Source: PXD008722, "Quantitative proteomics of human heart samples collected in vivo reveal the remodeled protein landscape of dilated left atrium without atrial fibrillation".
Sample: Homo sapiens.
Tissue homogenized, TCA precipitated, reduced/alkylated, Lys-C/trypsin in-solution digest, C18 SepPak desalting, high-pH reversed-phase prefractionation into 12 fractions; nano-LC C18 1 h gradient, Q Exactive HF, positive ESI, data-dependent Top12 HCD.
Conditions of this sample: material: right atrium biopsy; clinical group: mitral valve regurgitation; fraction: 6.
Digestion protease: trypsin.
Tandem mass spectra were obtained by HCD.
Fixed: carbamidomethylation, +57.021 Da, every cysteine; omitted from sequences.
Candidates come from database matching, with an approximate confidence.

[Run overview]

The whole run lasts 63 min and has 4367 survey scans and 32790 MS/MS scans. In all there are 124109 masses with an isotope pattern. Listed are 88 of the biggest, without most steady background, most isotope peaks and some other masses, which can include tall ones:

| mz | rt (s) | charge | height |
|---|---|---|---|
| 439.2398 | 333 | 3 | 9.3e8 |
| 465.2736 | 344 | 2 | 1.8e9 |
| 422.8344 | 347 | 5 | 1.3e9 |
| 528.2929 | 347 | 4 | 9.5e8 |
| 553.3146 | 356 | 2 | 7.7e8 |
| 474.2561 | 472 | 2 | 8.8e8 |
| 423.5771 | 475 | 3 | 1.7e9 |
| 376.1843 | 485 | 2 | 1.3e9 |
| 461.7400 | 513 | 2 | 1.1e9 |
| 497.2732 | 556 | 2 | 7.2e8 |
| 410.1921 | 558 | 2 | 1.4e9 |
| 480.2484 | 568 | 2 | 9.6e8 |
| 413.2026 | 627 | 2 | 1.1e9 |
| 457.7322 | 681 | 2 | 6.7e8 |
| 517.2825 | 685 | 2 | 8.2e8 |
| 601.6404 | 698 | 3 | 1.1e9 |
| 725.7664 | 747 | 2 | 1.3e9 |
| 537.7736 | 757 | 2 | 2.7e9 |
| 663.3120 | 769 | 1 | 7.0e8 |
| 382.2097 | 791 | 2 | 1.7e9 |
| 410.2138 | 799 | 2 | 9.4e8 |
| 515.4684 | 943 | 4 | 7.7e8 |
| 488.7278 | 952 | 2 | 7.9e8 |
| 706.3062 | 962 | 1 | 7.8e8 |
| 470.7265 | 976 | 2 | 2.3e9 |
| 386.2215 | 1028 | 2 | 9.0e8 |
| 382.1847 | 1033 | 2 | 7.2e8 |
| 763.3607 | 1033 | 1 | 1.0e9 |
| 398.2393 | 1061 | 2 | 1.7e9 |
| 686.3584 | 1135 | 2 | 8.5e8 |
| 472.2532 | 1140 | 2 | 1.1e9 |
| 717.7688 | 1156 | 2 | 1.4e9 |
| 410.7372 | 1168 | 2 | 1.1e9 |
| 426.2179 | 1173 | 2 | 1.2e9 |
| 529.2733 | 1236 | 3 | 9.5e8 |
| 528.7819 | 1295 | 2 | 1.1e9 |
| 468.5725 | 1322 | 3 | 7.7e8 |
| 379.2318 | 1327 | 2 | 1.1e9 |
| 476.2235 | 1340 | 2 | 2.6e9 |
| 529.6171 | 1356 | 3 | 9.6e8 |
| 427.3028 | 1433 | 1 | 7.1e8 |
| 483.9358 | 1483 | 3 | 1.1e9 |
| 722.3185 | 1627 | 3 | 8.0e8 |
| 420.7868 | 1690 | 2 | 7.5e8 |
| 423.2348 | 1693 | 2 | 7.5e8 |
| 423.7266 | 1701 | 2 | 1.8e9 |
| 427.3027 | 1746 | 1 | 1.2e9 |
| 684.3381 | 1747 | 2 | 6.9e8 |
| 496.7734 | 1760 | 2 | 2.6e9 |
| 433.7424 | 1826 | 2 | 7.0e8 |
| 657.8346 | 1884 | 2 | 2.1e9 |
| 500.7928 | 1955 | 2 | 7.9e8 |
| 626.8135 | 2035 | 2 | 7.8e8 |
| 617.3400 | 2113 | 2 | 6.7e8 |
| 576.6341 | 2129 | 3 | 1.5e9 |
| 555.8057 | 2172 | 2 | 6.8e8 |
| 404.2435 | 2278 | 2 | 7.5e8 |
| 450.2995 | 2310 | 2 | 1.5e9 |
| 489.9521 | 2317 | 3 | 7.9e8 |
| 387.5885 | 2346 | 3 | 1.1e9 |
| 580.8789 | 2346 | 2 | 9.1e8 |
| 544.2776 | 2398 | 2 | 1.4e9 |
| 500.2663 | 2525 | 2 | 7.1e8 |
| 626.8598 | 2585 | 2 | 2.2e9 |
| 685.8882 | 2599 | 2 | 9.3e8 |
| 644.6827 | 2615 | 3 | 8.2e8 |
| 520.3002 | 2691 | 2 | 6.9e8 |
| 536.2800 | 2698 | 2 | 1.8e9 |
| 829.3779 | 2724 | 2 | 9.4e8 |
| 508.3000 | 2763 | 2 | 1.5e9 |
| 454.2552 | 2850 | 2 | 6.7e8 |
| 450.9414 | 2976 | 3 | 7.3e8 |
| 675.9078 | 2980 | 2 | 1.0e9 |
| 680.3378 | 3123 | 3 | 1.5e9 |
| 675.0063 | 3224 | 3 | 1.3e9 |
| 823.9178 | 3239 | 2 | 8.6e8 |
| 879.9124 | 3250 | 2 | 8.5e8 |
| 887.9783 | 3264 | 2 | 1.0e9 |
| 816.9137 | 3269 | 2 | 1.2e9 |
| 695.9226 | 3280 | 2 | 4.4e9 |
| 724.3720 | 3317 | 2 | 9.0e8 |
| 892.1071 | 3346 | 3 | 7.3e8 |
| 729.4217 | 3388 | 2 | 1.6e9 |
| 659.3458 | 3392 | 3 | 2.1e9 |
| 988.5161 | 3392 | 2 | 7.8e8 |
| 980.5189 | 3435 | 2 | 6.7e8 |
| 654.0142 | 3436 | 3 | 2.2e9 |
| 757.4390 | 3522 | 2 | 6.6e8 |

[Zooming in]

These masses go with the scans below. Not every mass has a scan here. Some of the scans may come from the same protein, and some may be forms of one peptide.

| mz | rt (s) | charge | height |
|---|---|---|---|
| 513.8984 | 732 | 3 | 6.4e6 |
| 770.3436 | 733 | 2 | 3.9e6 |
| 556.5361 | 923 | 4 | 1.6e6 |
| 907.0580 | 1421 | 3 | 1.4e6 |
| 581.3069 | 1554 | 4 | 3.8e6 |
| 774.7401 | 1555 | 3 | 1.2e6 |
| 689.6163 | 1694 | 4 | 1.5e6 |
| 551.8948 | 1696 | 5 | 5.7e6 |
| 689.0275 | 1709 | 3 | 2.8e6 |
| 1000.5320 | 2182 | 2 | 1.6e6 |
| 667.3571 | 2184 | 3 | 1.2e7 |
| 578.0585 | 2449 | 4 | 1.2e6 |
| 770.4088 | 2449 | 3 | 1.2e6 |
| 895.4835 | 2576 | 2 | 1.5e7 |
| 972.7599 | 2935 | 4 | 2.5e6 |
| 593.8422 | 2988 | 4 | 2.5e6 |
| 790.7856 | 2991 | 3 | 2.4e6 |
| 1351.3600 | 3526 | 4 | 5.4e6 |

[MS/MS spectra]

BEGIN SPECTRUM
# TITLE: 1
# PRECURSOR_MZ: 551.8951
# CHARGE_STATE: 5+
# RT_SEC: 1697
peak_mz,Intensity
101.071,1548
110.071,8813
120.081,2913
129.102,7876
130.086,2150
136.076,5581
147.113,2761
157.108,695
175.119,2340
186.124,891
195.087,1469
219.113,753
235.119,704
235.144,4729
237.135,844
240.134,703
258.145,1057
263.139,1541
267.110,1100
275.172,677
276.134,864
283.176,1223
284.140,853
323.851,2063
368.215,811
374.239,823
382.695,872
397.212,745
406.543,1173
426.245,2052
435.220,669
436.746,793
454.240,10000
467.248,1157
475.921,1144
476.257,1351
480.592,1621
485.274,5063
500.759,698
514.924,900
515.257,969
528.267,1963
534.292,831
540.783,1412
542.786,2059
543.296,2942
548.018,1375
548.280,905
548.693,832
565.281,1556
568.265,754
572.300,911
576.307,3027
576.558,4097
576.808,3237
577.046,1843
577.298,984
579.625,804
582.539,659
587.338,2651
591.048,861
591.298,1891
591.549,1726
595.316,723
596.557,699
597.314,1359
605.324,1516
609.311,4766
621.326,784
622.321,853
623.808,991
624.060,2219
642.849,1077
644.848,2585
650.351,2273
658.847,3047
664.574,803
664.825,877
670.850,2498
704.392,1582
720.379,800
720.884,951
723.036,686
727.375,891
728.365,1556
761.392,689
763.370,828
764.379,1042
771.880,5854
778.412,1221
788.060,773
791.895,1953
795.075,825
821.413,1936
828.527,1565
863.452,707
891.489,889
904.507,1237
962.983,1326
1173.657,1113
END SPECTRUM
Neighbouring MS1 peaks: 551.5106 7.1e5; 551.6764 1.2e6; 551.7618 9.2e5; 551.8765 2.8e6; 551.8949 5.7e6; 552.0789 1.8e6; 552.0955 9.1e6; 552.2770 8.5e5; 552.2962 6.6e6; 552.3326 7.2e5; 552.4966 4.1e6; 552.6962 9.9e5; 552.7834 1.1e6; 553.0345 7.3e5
Peak annotations: imm. Q 101.071, imm. H 110.071, imm. F 120.081, y1-H2O 129.102, y1-NH3 130.086, y1 147.113, b4-NH3++ 219.113, y2-NH3 258.145, y2 275.172, int PGK 283.176, y3 374.239, b10+++ 406.543, a4 426.245, b4 454.240, b8++ 467.248, y12+++ 480.592, y4-H2O 485.274, b13+++ 528.267, b9++ 540.783, b15+++ 579.625, y10++ 587.338, b10++ 609.311, b16+++ 622.321, y11-H2O++ 642.849, y5 650.351, b11++ 658.847, y12++ 720.379, y12++ iso1 720.884, b12++ 727.375, int PRPEFH 764.379, y6 778.412, b13++ 791.895, y7 891.489, y10 1173.657
Top candidate: RAPEPRPEFHVHEPGKLQFEVQK
Estimated confidence: almost certain, 99%

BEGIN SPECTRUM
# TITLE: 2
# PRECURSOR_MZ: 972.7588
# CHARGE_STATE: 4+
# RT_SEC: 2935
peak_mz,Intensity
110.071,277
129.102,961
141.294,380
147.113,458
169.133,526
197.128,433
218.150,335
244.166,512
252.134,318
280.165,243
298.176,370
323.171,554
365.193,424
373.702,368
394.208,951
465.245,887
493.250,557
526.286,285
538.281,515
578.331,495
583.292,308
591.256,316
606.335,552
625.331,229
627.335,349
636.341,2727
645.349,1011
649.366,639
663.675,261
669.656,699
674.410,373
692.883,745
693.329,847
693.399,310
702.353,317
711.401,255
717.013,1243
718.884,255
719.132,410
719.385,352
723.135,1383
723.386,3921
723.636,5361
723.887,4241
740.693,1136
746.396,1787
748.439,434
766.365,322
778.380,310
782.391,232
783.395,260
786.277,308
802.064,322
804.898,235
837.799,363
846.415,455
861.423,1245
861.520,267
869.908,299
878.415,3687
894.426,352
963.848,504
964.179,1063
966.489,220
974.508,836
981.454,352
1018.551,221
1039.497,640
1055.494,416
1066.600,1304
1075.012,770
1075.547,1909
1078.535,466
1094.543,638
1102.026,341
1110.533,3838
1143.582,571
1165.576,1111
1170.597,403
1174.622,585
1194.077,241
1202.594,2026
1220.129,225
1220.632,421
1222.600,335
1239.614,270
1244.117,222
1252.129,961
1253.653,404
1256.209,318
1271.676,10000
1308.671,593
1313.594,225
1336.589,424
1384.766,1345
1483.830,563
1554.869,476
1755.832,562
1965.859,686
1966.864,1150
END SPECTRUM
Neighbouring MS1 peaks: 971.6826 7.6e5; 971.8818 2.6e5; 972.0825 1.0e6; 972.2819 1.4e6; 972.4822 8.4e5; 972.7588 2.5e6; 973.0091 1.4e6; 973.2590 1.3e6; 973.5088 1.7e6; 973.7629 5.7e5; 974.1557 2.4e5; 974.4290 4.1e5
Peak annotations: imm. H 110.071, y1-H2O 129.102, y1 147.113, int PV-CO 169.133, int PV 197.128, int PPG 252.134, int PVT-H2O 280.165, int PVT 298.176, int PPGA 323.171, b4 365.193, y6++ 373.702, int PPGAA 394.208, int PPGAAA 465.245, b5 493.250, int PVTLD 526.286, y9++ 538.281, b11++ 583.292, b6 606.335, y11-H2O++ 627.335, y11++ 636.341, y5 645.349, b20+++ 669.656, y12++ 692.883, b21+++ 693.329, y21+++ 711.401, b22+++ 717.013, b23+++ 740.693, y6 746.396, b7 766.365, b24+++ 778.380, b25+++ 802.064, b16++ 804.898, y7 861.423, b17-NH3++ 869.908, b17++ 878.415, b8 894.426, y8 974.508, b9 981.454, b21++ 1039.497, y21++ 1066.600, b22++ 1075.012, y9 1075.547, b10 1094.543, b23-NH3++ 1102.026, b23++ 1110.533, b11 1165.576, y10 1174.622, b25-NH3++ 1194.077, b25++ 1202.594, y35+++ 1220.632, b12 1222.600, b26++ 1252.129, y36+++ 1253.653, y11 1271.676, b27++ 1308.671, y12 1384.766, y13 1483.830, y14 1554.869, b17 1755.832
Top candidate: GAVHQLCQSLAGKNSGM[+15.9949]PPGAAAIAVLPVTLDTPMNRK as its M+1 isotope
Estimated confidence: almost certain, 99%

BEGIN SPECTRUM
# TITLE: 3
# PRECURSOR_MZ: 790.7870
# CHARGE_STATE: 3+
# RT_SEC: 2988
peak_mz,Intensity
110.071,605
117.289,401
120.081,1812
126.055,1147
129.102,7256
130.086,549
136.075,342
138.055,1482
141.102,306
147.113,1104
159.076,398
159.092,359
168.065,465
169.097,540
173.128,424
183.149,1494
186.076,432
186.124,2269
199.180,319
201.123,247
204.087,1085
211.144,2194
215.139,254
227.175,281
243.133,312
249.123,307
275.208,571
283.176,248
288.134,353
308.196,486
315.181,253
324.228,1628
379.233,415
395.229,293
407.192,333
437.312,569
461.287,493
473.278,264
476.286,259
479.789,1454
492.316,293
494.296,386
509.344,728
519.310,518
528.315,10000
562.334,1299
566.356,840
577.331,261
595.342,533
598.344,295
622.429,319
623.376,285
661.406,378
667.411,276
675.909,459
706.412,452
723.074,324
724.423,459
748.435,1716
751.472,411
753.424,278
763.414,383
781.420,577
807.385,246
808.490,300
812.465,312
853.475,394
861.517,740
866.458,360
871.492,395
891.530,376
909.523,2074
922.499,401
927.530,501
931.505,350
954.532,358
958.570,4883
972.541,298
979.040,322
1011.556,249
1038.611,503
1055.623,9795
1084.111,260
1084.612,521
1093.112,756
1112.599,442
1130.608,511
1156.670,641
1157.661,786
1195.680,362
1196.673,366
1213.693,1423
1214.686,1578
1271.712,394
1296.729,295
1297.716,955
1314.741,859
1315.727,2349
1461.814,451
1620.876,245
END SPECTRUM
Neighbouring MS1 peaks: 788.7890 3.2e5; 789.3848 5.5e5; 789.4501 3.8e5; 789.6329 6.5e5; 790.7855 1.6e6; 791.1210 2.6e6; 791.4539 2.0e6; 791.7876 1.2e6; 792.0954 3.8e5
Peak annotations: imm. F 120.081, y1-H2O 129.102, y1-NH3 130.086, y1 147.113, int GT 159.076, imm. W 159.092, b2-NH3 169.097, int IS-CO 173.128, int PL-CO 183.149, b2 186.124, int LI-CO 199.180, int IS 201.123, int PL 211.144, int LE-CO 215.139, int LI 227.175, int LE 243.133, int TF 249.123, y2 275.208, b3 283.176, int TW 288.134, int PPI 308.196, int WK 315.181, int PLI 324.228, b4-NH3 379.233, int PPIS 395.229, int GTFT 407.192, int PLIL 437.312, y3 461.287, y8++ 479.789, b5-NH3 492.316, int PPISV 494.296, b5 509.344, y9-H2O++ 519.310, y9++ 528.315, y4 562.334, int PLILE 566.356, int PPISVT 595.342, y11-H2O++ 598.344, b6 622.429, int PLILEG 623.376, y5 661.406, y6 748.435, b7 751.472, b8 808.490, y7 861.517, y16-NH3++ 866.458, b9-H2O 891.530, y17-H2O++ 922.499, y17++ 931.505, y8 958.570, y18-H2O++ 979.040, y9 1055.623, y20-H2O++ 1084.111, y20-NH3++ 1084.612, y20++ 1093.112, y10 1156.670, b11 1157.661, y11-H2O 1195.680, b12-H2O 1196.673, y11 1213.693, b12 1214.686, y12-H2O 1296.729, b13-H2O 1297.716, y12 1314.741, b13 1315.727, y13 1461.814
Top candidate: GKPLILEGTFTGTPPISVTWKK
Estimated confidence: almost certain, 99%

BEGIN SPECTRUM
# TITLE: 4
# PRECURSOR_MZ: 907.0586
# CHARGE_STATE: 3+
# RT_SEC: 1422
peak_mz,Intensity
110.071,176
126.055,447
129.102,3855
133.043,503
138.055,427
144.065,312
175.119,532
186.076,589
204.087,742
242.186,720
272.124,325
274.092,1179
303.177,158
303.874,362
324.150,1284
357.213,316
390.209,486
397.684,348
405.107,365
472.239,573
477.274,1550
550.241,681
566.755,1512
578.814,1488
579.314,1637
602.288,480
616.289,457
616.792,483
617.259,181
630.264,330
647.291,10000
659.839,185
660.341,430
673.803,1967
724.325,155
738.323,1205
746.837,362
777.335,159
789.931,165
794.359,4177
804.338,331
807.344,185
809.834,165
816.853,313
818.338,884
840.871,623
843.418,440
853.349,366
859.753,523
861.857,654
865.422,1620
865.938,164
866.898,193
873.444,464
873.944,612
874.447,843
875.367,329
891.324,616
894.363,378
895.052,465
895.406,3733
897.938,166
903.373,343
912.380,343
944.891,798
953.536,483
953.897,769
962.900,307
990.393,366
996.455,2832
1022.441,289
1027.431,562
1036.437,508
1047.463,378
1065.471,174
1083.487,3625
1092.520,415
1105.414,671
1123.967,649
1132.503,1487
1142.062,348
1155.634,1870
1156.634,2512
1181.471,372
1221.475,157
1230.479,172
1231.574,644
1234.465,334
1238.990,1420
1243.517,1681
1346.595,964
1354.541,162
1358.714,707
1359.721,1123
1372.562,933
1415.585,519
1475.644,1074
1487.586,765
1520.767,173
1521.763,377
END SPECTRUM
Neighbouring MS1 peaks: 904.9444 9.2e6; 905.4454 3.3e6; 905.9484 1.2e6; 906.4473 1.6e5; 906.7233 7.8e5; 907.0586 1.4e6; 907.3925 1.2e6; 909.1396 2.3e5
Peak annotations: imm. C(cam) 133.043, y1 175.119, b2 242.186, y2 303.177, y5++ 324.150, b3 357.213, y3 390.209, y6++ 397.684, int DEC 405.107, b4 472.239, y4 550.241, b10++ 566.755, b11++ 616.289, b11++ iso1 616.792, y5-NH3 630.264, y5 647.291, b12++ 673.803, b13++ 738.323, y6-NH3 777.335, y6 794.359, b14-NH3++ 809.834, b14++ 818.338, b15-NH3++ 853.349, b15++ 861.857, y7 895.406, b16-H2O++ 903.373, b16++ 912.380, b17-H2O++ 953.897, b17++ 962.900, y8 996.455, b18-H2O++ 1027.431, b18++ 1036.437, y9-H2O 1065.471, y9 1083.487, y19++ 1123.967, b10 1132.503, y20++ 1181.471, y21-NH3++ 1230.479, b11 1231.574, y21++ 1238.990, y10 1243.517, b12 1346.595, y11-H2O 1354.541, y11 1372.562, b13 1475.644, y12 1487.586
Top candidate: LKDDGRTCADVDECSTTFPCSQR as its M+1 isotope
Estimated confidence: almost certain, 98%

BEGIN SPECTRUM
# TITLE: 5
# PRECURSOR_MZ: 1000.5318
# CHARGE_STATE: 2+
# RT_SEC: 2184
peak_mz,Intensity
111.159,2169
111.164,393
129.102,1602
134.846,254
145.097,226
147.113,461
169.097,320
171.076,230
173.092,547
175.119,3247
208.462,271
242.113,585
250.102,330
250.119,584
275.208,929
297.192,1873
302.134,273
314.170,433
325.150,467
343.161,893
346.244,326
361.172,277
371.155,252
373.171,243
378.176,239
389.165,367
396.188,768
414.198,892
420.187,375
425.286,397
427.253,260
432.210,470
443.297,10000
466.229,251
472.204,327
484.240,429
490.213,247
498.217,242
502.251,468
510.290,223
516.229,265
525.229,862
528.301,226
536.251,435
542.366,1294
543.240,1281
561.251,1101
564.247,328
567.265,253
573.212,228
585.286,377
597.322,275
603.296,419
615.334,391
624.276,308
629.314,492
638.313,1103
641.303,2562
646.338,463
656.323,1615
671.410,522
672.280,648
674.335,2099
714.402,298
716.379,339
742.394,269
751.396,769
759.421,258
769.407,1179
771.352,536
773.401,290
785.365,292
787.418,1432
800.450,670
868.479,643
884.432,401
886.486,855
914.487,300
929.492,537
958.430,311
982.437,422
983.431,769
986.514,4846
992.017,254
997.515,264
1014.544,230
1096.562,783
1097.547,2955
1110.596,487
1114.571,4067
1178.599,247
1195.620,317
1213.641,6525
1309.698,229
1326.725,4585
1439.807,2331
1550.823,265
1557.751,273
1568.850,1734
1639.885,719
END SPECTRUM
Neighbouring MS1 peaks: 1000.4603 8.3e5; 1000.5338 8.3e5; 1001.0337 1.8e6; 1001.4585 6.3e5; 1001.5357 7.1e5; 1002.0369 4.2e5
Peak annotations: y1-H2O 129.102, a2 145.097, y1 147.113, int PA 169.097, b2 173.092, b3-H2O 242.113, y2 275.208, int PAK 297.192, int TAE 302.134, int AEL 314.170, b4-H2O 343.161, y3 346.244, b4 361.172, int STAE 389.165, b5-H2O 414.198, y4-H2O 425.286, int AELL 427.253, b5 432.210, y4 443.297, y5 542.366, b6-H2O 543.240, b6 561.251, a7 646.338, b7-H2O 656.323, y6 671.410, b7 674.335, a8 759.421, b8-H2O 769.407, b8 787.418, y7 800.450, b9-H2O 868.479, b9 886.486, y17++ 914.487, y8 929.492, y9 986.514, precursor-NH3++ 992.017, b10-NH3 997.515, b10 1014.544, y10-H2O 1096.562, y10-NH3 1097.547, y10 1114.571, y11-H2O 1195.620, y11 1213.641, y12-NH3 1309.698, y12 1326.725, y13 1439.807, b15 1557.751, y14 1568.850, y15 1639.885
Top candidate: ATSTAELLVQGEEEVPAKK
Estimated confidence: almost certain, 99%

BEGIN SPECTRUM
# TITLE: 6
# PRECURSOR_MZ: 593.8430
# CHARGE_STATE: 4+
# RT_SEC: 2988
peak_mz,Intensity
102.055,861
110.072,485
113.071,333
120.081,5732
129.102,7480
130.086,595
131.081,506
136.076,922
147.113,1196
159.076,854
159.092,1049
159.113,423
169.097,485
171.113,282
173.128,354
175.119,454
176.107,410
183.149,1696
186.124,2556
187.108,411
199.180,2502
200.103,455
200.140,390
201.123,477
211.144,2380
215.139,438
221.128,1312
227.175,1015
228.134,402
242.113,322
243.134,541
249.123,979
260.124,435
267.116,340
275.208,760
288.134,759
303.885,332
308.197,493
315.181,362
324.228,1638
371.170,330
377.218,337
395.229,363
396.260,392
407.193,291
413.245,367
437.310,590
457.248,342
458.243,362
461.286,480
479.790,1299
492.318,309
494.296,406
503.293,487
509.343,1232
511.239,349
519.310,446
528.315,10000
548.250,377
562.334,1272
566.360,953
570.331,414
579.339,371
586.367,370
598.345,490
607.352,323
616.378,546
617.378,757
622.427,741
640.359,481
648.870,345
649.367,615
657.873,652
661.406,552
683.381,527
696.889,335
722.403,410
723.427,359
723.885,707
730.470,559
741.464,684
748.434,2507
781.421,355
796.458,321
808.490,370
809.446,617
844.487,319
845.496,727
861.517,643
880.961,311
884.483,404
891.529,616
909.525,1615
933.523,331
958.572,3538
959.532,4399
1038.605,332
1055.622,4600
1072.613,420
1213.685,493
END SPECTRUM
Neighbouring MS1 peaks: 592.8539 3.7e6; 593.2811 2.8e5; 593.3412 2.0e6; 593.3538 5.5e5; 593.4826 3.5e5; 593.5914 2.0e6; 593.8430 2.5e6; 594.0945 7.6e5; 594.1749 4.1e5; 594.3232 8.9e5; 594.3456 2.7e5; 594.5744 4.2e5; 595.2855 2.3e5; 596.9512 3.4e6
Peak annotations: imm. E 102.055, imm. F 120.081, y1-H2O 129.102, y1-NH3 130.086, int GT-CO 131.081, y1 147.113, int GT 159.076, imm. W 159.092, int SV-CO 159.113, b2-NH3 169.097, int IS-CO 173.128, int PL-CO 183.149, b2 186.124, int SV 187.108, int LI-CO 199.180, int IS 201.123, int PL 211.144, int LE-CO 215.139, int TF-CO 221.128, int LI 227.175, int TGT-H2O 242.113, int LE 243.134, int TF 249.123, int TGT 260.124, y2 275.208, int TW 288.134, int PPI 308.197, int WK 315.181, int PLI 324.228, int PPIS 395.229, b4 396.260, int GTFT 407.193, int PLIL 437.310, y3 461.286, y8++ 479.790, b5-NH3 492.318, int PPISV 494.296, b5 509.343, y9-H2O++ 519.310, y9++ 528.315, y4 562.334, b11-H2O++ 570.331, y11-H2O++ 598.345, y11++ 607.352, b6 622.427, y12-H2O++ 648.870, b13-H2O++ 649.367, y12++ 657.873, y5 661.406, y13-H2O++ 722.403, y6 748.434, b8 808.490, y7-NH3 844.487, y7-NH3 iso1 845.496, y7 861.517, b9-H2O 891.529, y8 958.572, b10-H2O 1038.605, y9 1055.622, y11 1213.685
Top candidate: GKPLILEGTFTGTPPISVTWKK as its M+2 isotope
Estimated confidence: almost certain, 99%

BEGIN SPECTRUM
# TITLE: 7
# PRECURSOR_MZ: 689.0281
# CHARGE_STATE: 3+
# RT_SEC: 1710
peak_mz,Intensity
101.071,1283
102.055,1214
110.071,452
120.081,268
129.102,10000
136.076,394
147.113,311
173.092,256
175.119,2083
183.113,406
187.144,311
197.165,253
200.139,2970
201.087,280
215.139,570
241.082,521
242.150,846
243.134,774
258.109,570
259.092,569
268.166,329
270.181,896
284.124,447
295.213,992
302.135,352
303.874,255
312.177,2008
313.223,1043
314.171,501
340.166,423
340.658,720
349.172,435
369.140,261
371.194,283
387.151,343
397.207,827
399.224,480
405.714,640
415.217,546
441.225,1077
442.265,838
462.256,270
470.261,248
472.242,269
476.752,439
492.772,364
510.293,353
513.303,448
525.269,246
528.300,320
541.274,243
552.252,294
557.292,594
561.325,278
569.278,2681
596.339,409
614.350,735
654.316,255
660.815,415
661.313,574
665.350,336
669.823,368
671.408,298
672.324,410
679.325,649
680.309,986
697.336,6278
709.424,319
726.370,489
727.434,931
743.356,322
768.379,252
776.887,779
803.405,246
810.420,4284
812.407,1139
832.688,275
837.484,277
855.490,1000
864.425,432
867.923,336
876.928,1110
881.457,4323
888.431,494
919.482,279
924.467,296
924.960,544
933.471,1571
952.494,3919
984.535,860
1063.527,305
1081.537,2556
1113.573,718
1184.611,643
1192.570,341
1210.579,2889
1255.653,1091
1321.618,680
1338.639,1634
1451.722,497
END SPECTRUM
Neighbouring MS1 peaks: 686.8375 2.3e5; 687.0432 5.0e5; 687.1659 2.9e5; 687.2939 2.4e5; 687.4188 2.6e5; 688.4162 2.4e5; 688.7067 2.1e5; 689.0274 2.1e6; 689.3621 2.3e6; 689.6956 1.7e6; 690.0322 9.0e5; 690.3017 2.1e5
Peak annotations: imm. Q 101.071, imm. E 102.055, imm. H 110.071, int AT 173.092, y1 175.119, b2-NH3 183.113, int TL-CO 187.144, b2 200.139, int EA 201.087, int TL 215.139, int EE-H2O 241.082, int LQ 242.150, int LE 243.134, int QE 258.109, int EE 259.092, int EAT-H2O 284.124, b3-H2O 295.213, int EAT 302.135, y2 312.177, b3 313.223, int LEA 314.171, y5-H2O++ 340.166, y5-NH3++ 340.658, y5++ 349.172, int QEE-H2O 369.140, int LQE 371.194, int QEE 387.151, y6++ 405.714, int LEAT 415.217, y3 441.225, b4 442.265, int TLQE 472.242, y8++ 476.752, b9++ 492.772, b5 513.303, y9++ 541.274, y4-NH3 552.252, b10++ 557.292, y4 569.278, b6-H2O 596.339, b6 614.350, y11-H2O++ 660.815, y11-NH3++ 661.313, y17+++ 665.350, y11++ 669.823, y5-H2O 679.325, y5-NH3 680.309, y5 697.336, b7-H2O 709.424, y12++ 726.370, b7 727.434, y13-NH3++ 768.379, y13++ 776.887, y14-H2O++ 803.405, y6 810.420, y14++ 812.407, b8-H2O 837.484, b8 855.490, y7-NH3 864.425, y15-H2O++ 867.923, y15++ 876.928, y7 881.457, y16-H2O++ 924.467, y16-NH3++ 924.960, y16++ 933.471, y8 952.494, b9 984.535, y9-H2O 1063.527, y9 1081.537, b10 1113.573, b11 1184.611, y10-H2O 1192.570, y10 1210.579, b12 1255.653, y11-NH3 1321.618, y11 1338.639, y12 1451.722
Top candidate: AKLEATLQEEAAIQQEHR
Estimated confidence: almost certain, 99%

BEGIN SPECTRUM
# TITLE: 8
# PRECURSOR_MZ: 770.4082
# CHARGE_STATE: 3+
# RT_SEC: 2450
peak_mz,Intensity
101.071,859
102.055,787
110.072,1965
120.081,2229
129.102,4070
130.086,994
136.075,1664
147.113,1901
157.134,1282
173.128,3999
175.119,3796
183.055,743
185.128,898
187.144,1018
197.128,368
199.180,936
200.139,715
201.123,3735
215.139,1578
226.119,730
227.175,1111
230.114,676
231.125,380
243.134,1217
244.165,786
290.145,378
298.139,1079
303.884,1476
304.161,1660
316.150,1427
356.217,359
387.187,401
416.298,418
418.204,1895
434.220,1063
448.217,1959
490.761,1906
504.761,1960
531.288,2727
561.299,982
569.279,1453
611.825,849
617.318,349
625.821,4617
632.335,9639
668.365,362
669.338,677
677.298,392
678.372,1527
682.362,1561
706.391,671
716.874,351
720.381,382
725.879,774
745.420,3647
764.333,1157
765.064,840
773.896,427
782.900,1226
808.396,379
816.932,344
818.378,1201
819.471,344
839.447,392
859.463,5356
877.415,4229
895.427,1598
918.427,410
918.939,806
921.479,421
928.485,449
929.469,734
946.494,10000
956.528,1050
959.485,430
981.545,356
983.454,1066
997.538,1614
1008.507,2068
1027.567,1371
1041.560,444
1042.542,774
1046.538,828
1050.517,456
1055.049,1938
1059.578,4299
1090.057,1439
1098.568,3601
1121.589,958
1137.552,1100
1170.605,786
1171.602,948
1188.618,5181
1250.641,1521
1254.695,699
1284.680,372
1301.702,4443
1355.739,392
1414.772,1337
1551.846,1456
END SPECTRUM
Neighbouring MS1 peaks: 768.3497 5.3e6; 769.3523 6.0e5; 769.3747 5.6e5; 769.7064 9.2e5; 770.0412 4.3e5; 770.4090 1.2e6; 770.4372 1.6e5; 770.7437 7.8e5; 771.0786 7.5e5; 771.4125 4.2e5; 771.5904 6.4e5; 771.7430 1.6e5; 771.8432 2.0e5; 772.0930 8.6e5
Peak annotations: imm. Q 101.071, imm. E 102.055, imm. H 110.072, a2 173.128, y1 175.119, int LT-CO 187.144, int LT-H2O 197.128, int IL-CO 199.180, b2 201.123, int LT 215.139, int IL 227.175, int LE 243.134, y2 290.145, b3-H2O 298.139, b3 316.150, int ILE 356.217, b4 387.187, y3 418.204, b8++ 448.217, b9++ 504.761, y4 531.288, b10++ 561.299, b11++ 625.821, y5 632.335, b12++ 682.362, b13-H2O++ 716.874, b13++ 725.879, y6 745.420, b14-H2O++ 773.896, b14++ 782.900, b15++ 839.447, y7 859.463, b8-H2O 877.415, b8 895.427, y8-H2O 928.485, y8-NH3 929.469, y8 946.494, y17++ 997.538, b9 1008.507, y9-H2O 1041.560, y9-NH3 1042.542, y18-NH3++ 1046.538, y18++ 1055.049, y9 1059.578, y19-NH3++ 1090.057, y19++ 1098.568, b10 1121.589, y10-H2O 1170.605, y10-NH3 1171.602, y10 1188.618, b11 1250.641, y11-NH3 1284.680, y11 1301.702, y13 1551.846
Top candidate: ISDAENKHILELSNLTIQDR
Estimated confidence: almost certain, 99%

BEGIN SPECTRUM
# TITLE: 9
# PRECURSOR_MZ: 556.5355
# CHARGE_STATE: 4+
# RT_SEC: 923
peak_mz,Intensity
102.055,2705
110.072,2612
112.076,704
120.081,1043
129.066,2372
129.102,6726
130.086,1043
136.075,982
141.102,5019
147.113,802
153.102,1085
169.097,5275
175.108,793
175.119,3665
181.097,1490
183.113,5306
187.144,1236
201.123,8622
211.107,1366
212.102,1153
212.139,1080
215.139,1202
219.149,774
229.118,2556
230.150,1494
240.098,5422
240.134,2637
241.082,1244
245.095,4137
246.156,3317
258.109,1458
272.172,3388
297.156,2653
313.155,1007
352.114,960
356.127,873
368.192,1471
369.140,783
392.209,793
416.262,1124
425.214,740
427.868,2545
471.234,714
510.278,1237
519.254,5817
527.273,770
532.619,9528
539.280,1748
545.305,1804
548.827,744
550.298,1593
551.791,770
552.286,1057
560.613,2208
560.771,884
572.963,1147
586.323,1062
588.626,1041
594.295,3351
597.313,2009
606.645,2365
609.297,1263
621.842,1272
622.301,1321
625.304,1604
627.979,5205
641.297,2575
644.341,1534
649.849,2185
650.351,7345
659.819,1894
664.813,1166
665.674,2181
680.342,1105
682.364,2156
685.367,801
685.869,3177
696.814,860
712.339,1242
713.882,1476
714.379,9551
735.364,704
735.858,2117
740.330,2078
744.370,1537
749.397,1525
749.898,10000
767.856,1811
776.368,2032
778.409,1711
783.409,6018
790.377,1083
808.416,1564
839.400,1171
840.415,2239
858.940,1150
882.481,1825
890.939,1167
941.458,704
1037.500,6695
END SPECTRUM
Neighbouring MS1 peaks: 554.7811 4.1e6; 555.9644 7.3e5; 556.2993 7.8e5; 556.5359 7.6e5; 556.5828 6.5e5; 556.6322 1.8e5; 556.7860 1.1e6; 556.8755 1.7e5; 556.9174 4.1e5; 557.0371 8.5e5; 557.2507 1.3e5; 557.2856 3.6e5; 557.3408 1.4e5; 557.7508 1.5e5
Peak annotations: a1 102.055, imm. H 110.072, y1 175.119, a2 201.123, b2-H2O 211.107, b2 229.118, y6++ 392.209, y3 416.262, y15++++ 471.234, y8++ 510.278, y4 545.305, y13+++ 560.613, y14+++ 594.295, y15+++ 627.979, y16+++ 665.674, y11-CH4SO++ 680.342, y5 682.364, y11++ 712.339, y12-CH4SO++ 744.370, y12-NH3++ 767.856, y12++ 776.368, y6 783.409, y13-CH4SO++ 808.416, y13++ 840.415, y14-CH4SO++ 858.940, y7 882.481, y14++ 890.939, y15++ 941.458
Top candidate: EVITTKQEQM[+15.9949]HVTHEQIR
Estimated confidence: almost certain, 99%
Likely also present: EQEPM[+15.9949]PTVDSHEPR, 3+, precursor 556.58. Ions: b2 258.109, y2 272.172, y5 625.304, y6 740.330, y7 839.400, y9 1037.500

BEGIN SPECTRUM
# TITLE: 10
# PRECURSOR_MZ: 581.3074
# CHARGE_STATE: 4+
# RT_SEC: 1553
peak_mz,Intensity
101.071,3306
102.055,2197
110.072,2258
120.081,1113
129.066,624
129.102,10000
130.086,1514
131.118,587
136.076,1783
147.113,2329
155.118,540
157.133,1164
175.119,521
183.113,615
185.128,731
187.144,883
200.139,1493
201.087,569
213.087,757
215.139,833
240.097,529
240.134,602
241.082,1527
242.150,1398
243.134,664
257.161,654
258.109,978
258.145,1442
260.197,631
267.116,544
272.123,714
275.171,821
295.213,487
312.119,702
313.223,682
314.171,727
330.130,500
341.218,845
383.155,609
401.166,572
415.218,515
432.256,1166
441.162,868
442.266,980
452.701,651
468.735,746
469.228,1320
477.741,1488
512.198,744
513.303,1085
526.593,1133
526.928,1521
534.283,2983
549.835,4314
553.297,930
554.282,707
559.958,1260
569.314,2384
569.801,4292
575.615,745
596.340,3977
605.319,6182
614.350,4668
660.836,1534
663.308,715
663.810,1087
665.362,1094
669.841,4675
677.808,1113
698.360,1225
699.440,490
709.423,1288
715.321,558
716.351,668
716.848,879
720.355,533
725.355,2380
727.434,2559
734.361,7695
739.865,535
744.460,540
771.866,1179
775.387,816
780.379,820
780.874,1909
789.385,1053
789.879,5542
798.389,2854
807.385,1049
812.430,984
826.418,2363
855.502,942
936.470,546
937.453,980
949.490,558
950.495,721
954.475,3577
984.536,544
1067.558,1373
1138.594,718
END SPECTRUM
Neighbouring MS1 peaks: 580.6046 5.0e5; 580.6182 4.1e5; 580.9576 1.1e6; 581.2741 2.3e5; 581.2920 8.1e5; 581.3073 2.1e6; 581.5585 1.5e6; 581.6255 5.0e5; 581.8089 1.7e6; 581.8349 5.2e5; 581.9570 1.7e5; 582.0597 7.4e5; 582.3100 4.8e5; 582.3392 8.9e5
Against scan 7, the neutral mass is about 257.14 Da heavier. Shared peaks include that scan's b2, b3, b4, b5, b6, b7 and b9. Shifted by that mass: that scan's y1 to 432.256 (y3 here), y2 to 569.314 (y4 here), y3 to 698.360 (y5 here), y4 to 826.418 (y6 here), y5 to 954.475 (y7 here).
Peak annotations: imm. Q 101.071, imm. E 102.055, imm. H 110.072, y1-H2O 129.102, y1-NH3 130.086, y1 147.113, int AI-CO 157.133, b2-NH3 183.113, int AI 185.128, int TL-CO 187.144, b2 200.139, int EA 201.087, int TL 215.139, int QE-H2O 240.097, int LQ 242.150, int LE 243.134, int QE 258.109, y2-H2O 258.145, int EAA 272.123, b3-H2O 295.213, int EEA-H2O 312.119, b3 313.223, int LEA 314.171, int EEA 330.130, int EEAA 401.166, int LEAT 415.218, y3 432.256, b4 442.266, y7-H2O++ 468.735, y7-NH3++ 469.228, y7++ 477.741, b5 513.303, y8++ 534.283, y4 569.314, y9++ 569.801, b6-H2O 596.340, y10++ 605.319, b6 614.350, y11-H2O++ 660.836, y11++ 669.841, y5 698.360, a7 699.440, b7-H2O 709.423, y12-H2O++ 725.355, b7 727.434, y12++ 734.361, y13-H2O++ 789.385, y13-NH3++ 789.879, y13++ 798.389, y6 826.418, y7-H2O 936.470, y7-NH3 937.453, y7 954.475, b9 984.536, y8 1067.558, y9 1138.594
Top candidate: AKLEATLQEEAAIQQEHREK
Estimated confidence: almost certain, 99%

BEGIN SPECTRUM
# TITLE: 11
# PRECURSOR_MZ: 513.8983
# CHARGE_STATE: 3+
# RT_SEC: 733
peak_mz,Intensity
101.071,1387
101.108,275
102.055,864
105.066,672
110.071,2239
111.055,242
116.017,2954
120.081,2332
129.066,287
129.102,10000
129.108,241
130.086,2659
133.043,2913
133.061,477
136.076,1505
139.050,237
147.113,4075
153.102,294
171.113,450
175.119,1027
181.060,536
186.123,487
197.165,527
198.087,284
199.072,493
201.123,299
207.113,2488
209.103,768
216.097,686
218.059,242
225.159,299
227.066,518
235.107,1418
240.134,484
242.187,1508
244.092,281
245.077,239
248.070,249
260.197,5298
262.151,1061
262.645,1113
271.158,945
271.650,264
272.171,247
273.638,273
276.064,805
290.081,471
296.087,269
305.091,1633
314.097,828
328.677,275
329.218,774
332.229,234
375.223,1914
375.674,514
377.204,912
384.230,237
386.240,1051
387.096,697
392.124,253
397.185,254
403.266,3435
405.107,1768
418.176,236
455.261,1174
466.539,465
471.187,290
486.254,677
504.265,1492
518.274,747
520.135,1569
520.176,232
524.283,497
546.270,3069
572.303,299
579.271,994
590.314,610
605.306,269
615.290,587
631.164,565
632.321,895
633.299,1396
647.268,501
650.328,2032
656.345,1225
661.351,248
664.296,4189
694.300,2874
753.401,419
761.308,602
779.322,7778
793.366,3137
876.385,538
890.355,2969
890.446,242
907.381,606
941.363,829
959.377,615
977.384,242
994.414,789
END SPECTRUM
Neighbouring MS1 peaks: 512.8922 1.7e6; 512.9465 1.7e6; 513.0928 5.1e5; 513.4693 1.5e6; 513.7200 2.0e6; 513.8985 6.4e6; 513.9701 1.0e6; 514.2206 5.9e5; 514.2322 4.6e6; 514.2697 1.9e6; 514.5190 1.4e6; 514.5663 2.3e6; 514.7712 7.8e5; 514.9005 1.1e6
Peak annotations: imm. Q 101.071, a1 101.108, imm. E 102.055, y1-H2O 129.102, y1-NH3 130.086, imm. C(cam) 133.043, y1 147.113, b2-NH3 225.159, b2 242.187, y2 260.197, b5++ 273.638, int SGC 305.091, b3 329.218, y3 375.223, b4 386.240, int DCE-H2O 387.096, int SGCS 392.124, int DCE 405.107, int LSGC 418.176, y4-H2O 486.254, y4 504.265, a5 518.274, int DCED 520.135, b5 546.270, a6 605.306, b6-H2O 615.290, b6 633.299, y5-NH3 647.268, y5 664.296, y6-H2O 761.308, y6 779.322, b8 876.385, y7-NH3 890.355, y7 907.381, y8-NH3 977.384, y8 994.414
Top candidate: KLSGCSQDCEDLK
Estimated confidence: almost certain, 99%

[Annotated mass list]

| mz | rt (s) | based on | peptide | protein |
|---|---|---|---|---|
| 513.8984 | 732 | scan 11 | KLSGCSQDCEDLK | LRP1 |
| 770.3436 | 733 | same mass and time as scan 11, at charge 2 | KLSGCSQDCEDLK | LRP1 |
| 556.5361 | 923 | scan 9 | EVITTKQEQM[+15.9949]HVTHEQIR | TTN |
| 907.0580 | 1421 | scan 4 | LKDDGRTCADVDECSTTFPCSQR as its M+1 isotope | LRP1 |
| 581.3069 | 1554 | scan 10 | AKLEATLQEEAAIQQEHREK | LETM1 |
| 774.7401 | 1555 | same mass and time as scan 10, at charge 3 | AKLEATLQEEAAIQQEHREK | LETM1 |
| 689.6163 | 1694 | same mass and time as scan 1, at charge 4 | RAPEPRPEFHVHEPGKLQFEVQK | TTN |
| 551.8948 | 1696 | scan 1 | RAPEPRPEFHVHEPGKLQFEVQK | TTN |
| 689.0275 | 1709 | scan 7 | AKLEATLQEEAAIQQEHR | LETM1 |
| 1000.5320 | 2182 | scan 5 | ATSTAELLVQGEEEVPAKK | TTN |
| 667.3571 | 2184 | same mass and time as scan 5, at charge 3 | ATSTAELLVQGEEEVPAKK | TTN |
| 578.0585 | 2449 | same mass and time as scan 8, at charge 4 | ISDAENKHILELSNLTIQDR | TTN |
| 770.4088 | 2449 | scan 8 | ISDAENKHILELSNLTIQDR | TTN |
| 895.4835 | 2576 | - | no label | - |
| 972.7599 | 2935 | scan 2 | GAVHQLCQSLAGKNSGM[+15.9949]PPGAAAIAVLPVTLDTPMNRK as its M+1 isotope | QDPR |
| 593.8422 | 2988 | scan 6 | GKPLILEGTFTGTPPISVTWKK as its M+2 isotope | TTN |
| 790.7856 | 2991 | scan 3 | GKPLILEGTFTGTPPISVTWKK | TTN |
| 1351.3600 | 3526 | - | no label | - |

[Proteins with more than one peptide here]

- Scans 1, 3, 5, 6, 8 and 9: 5 peptides of Titin (TTN, Q8WZ42). These scans cover residues 185-203, 497-514, 1941-1963, 4526-4545 and 8809-8830 of its 34350 residues.
- Scans 4 and 11: 2 peptides of Prolow-density lipoprotein receptor-related protein 1 (LRP1, Q07954). These scans cover residues 2948-2960 and 2973-2995 of its 4544 residues.
- Scans 7 and 10: 2 peptides of Mitochondrial proton/calcium exchanger protein (LETM1, O95202). These scans cover residues 464-483 of its 739 residues.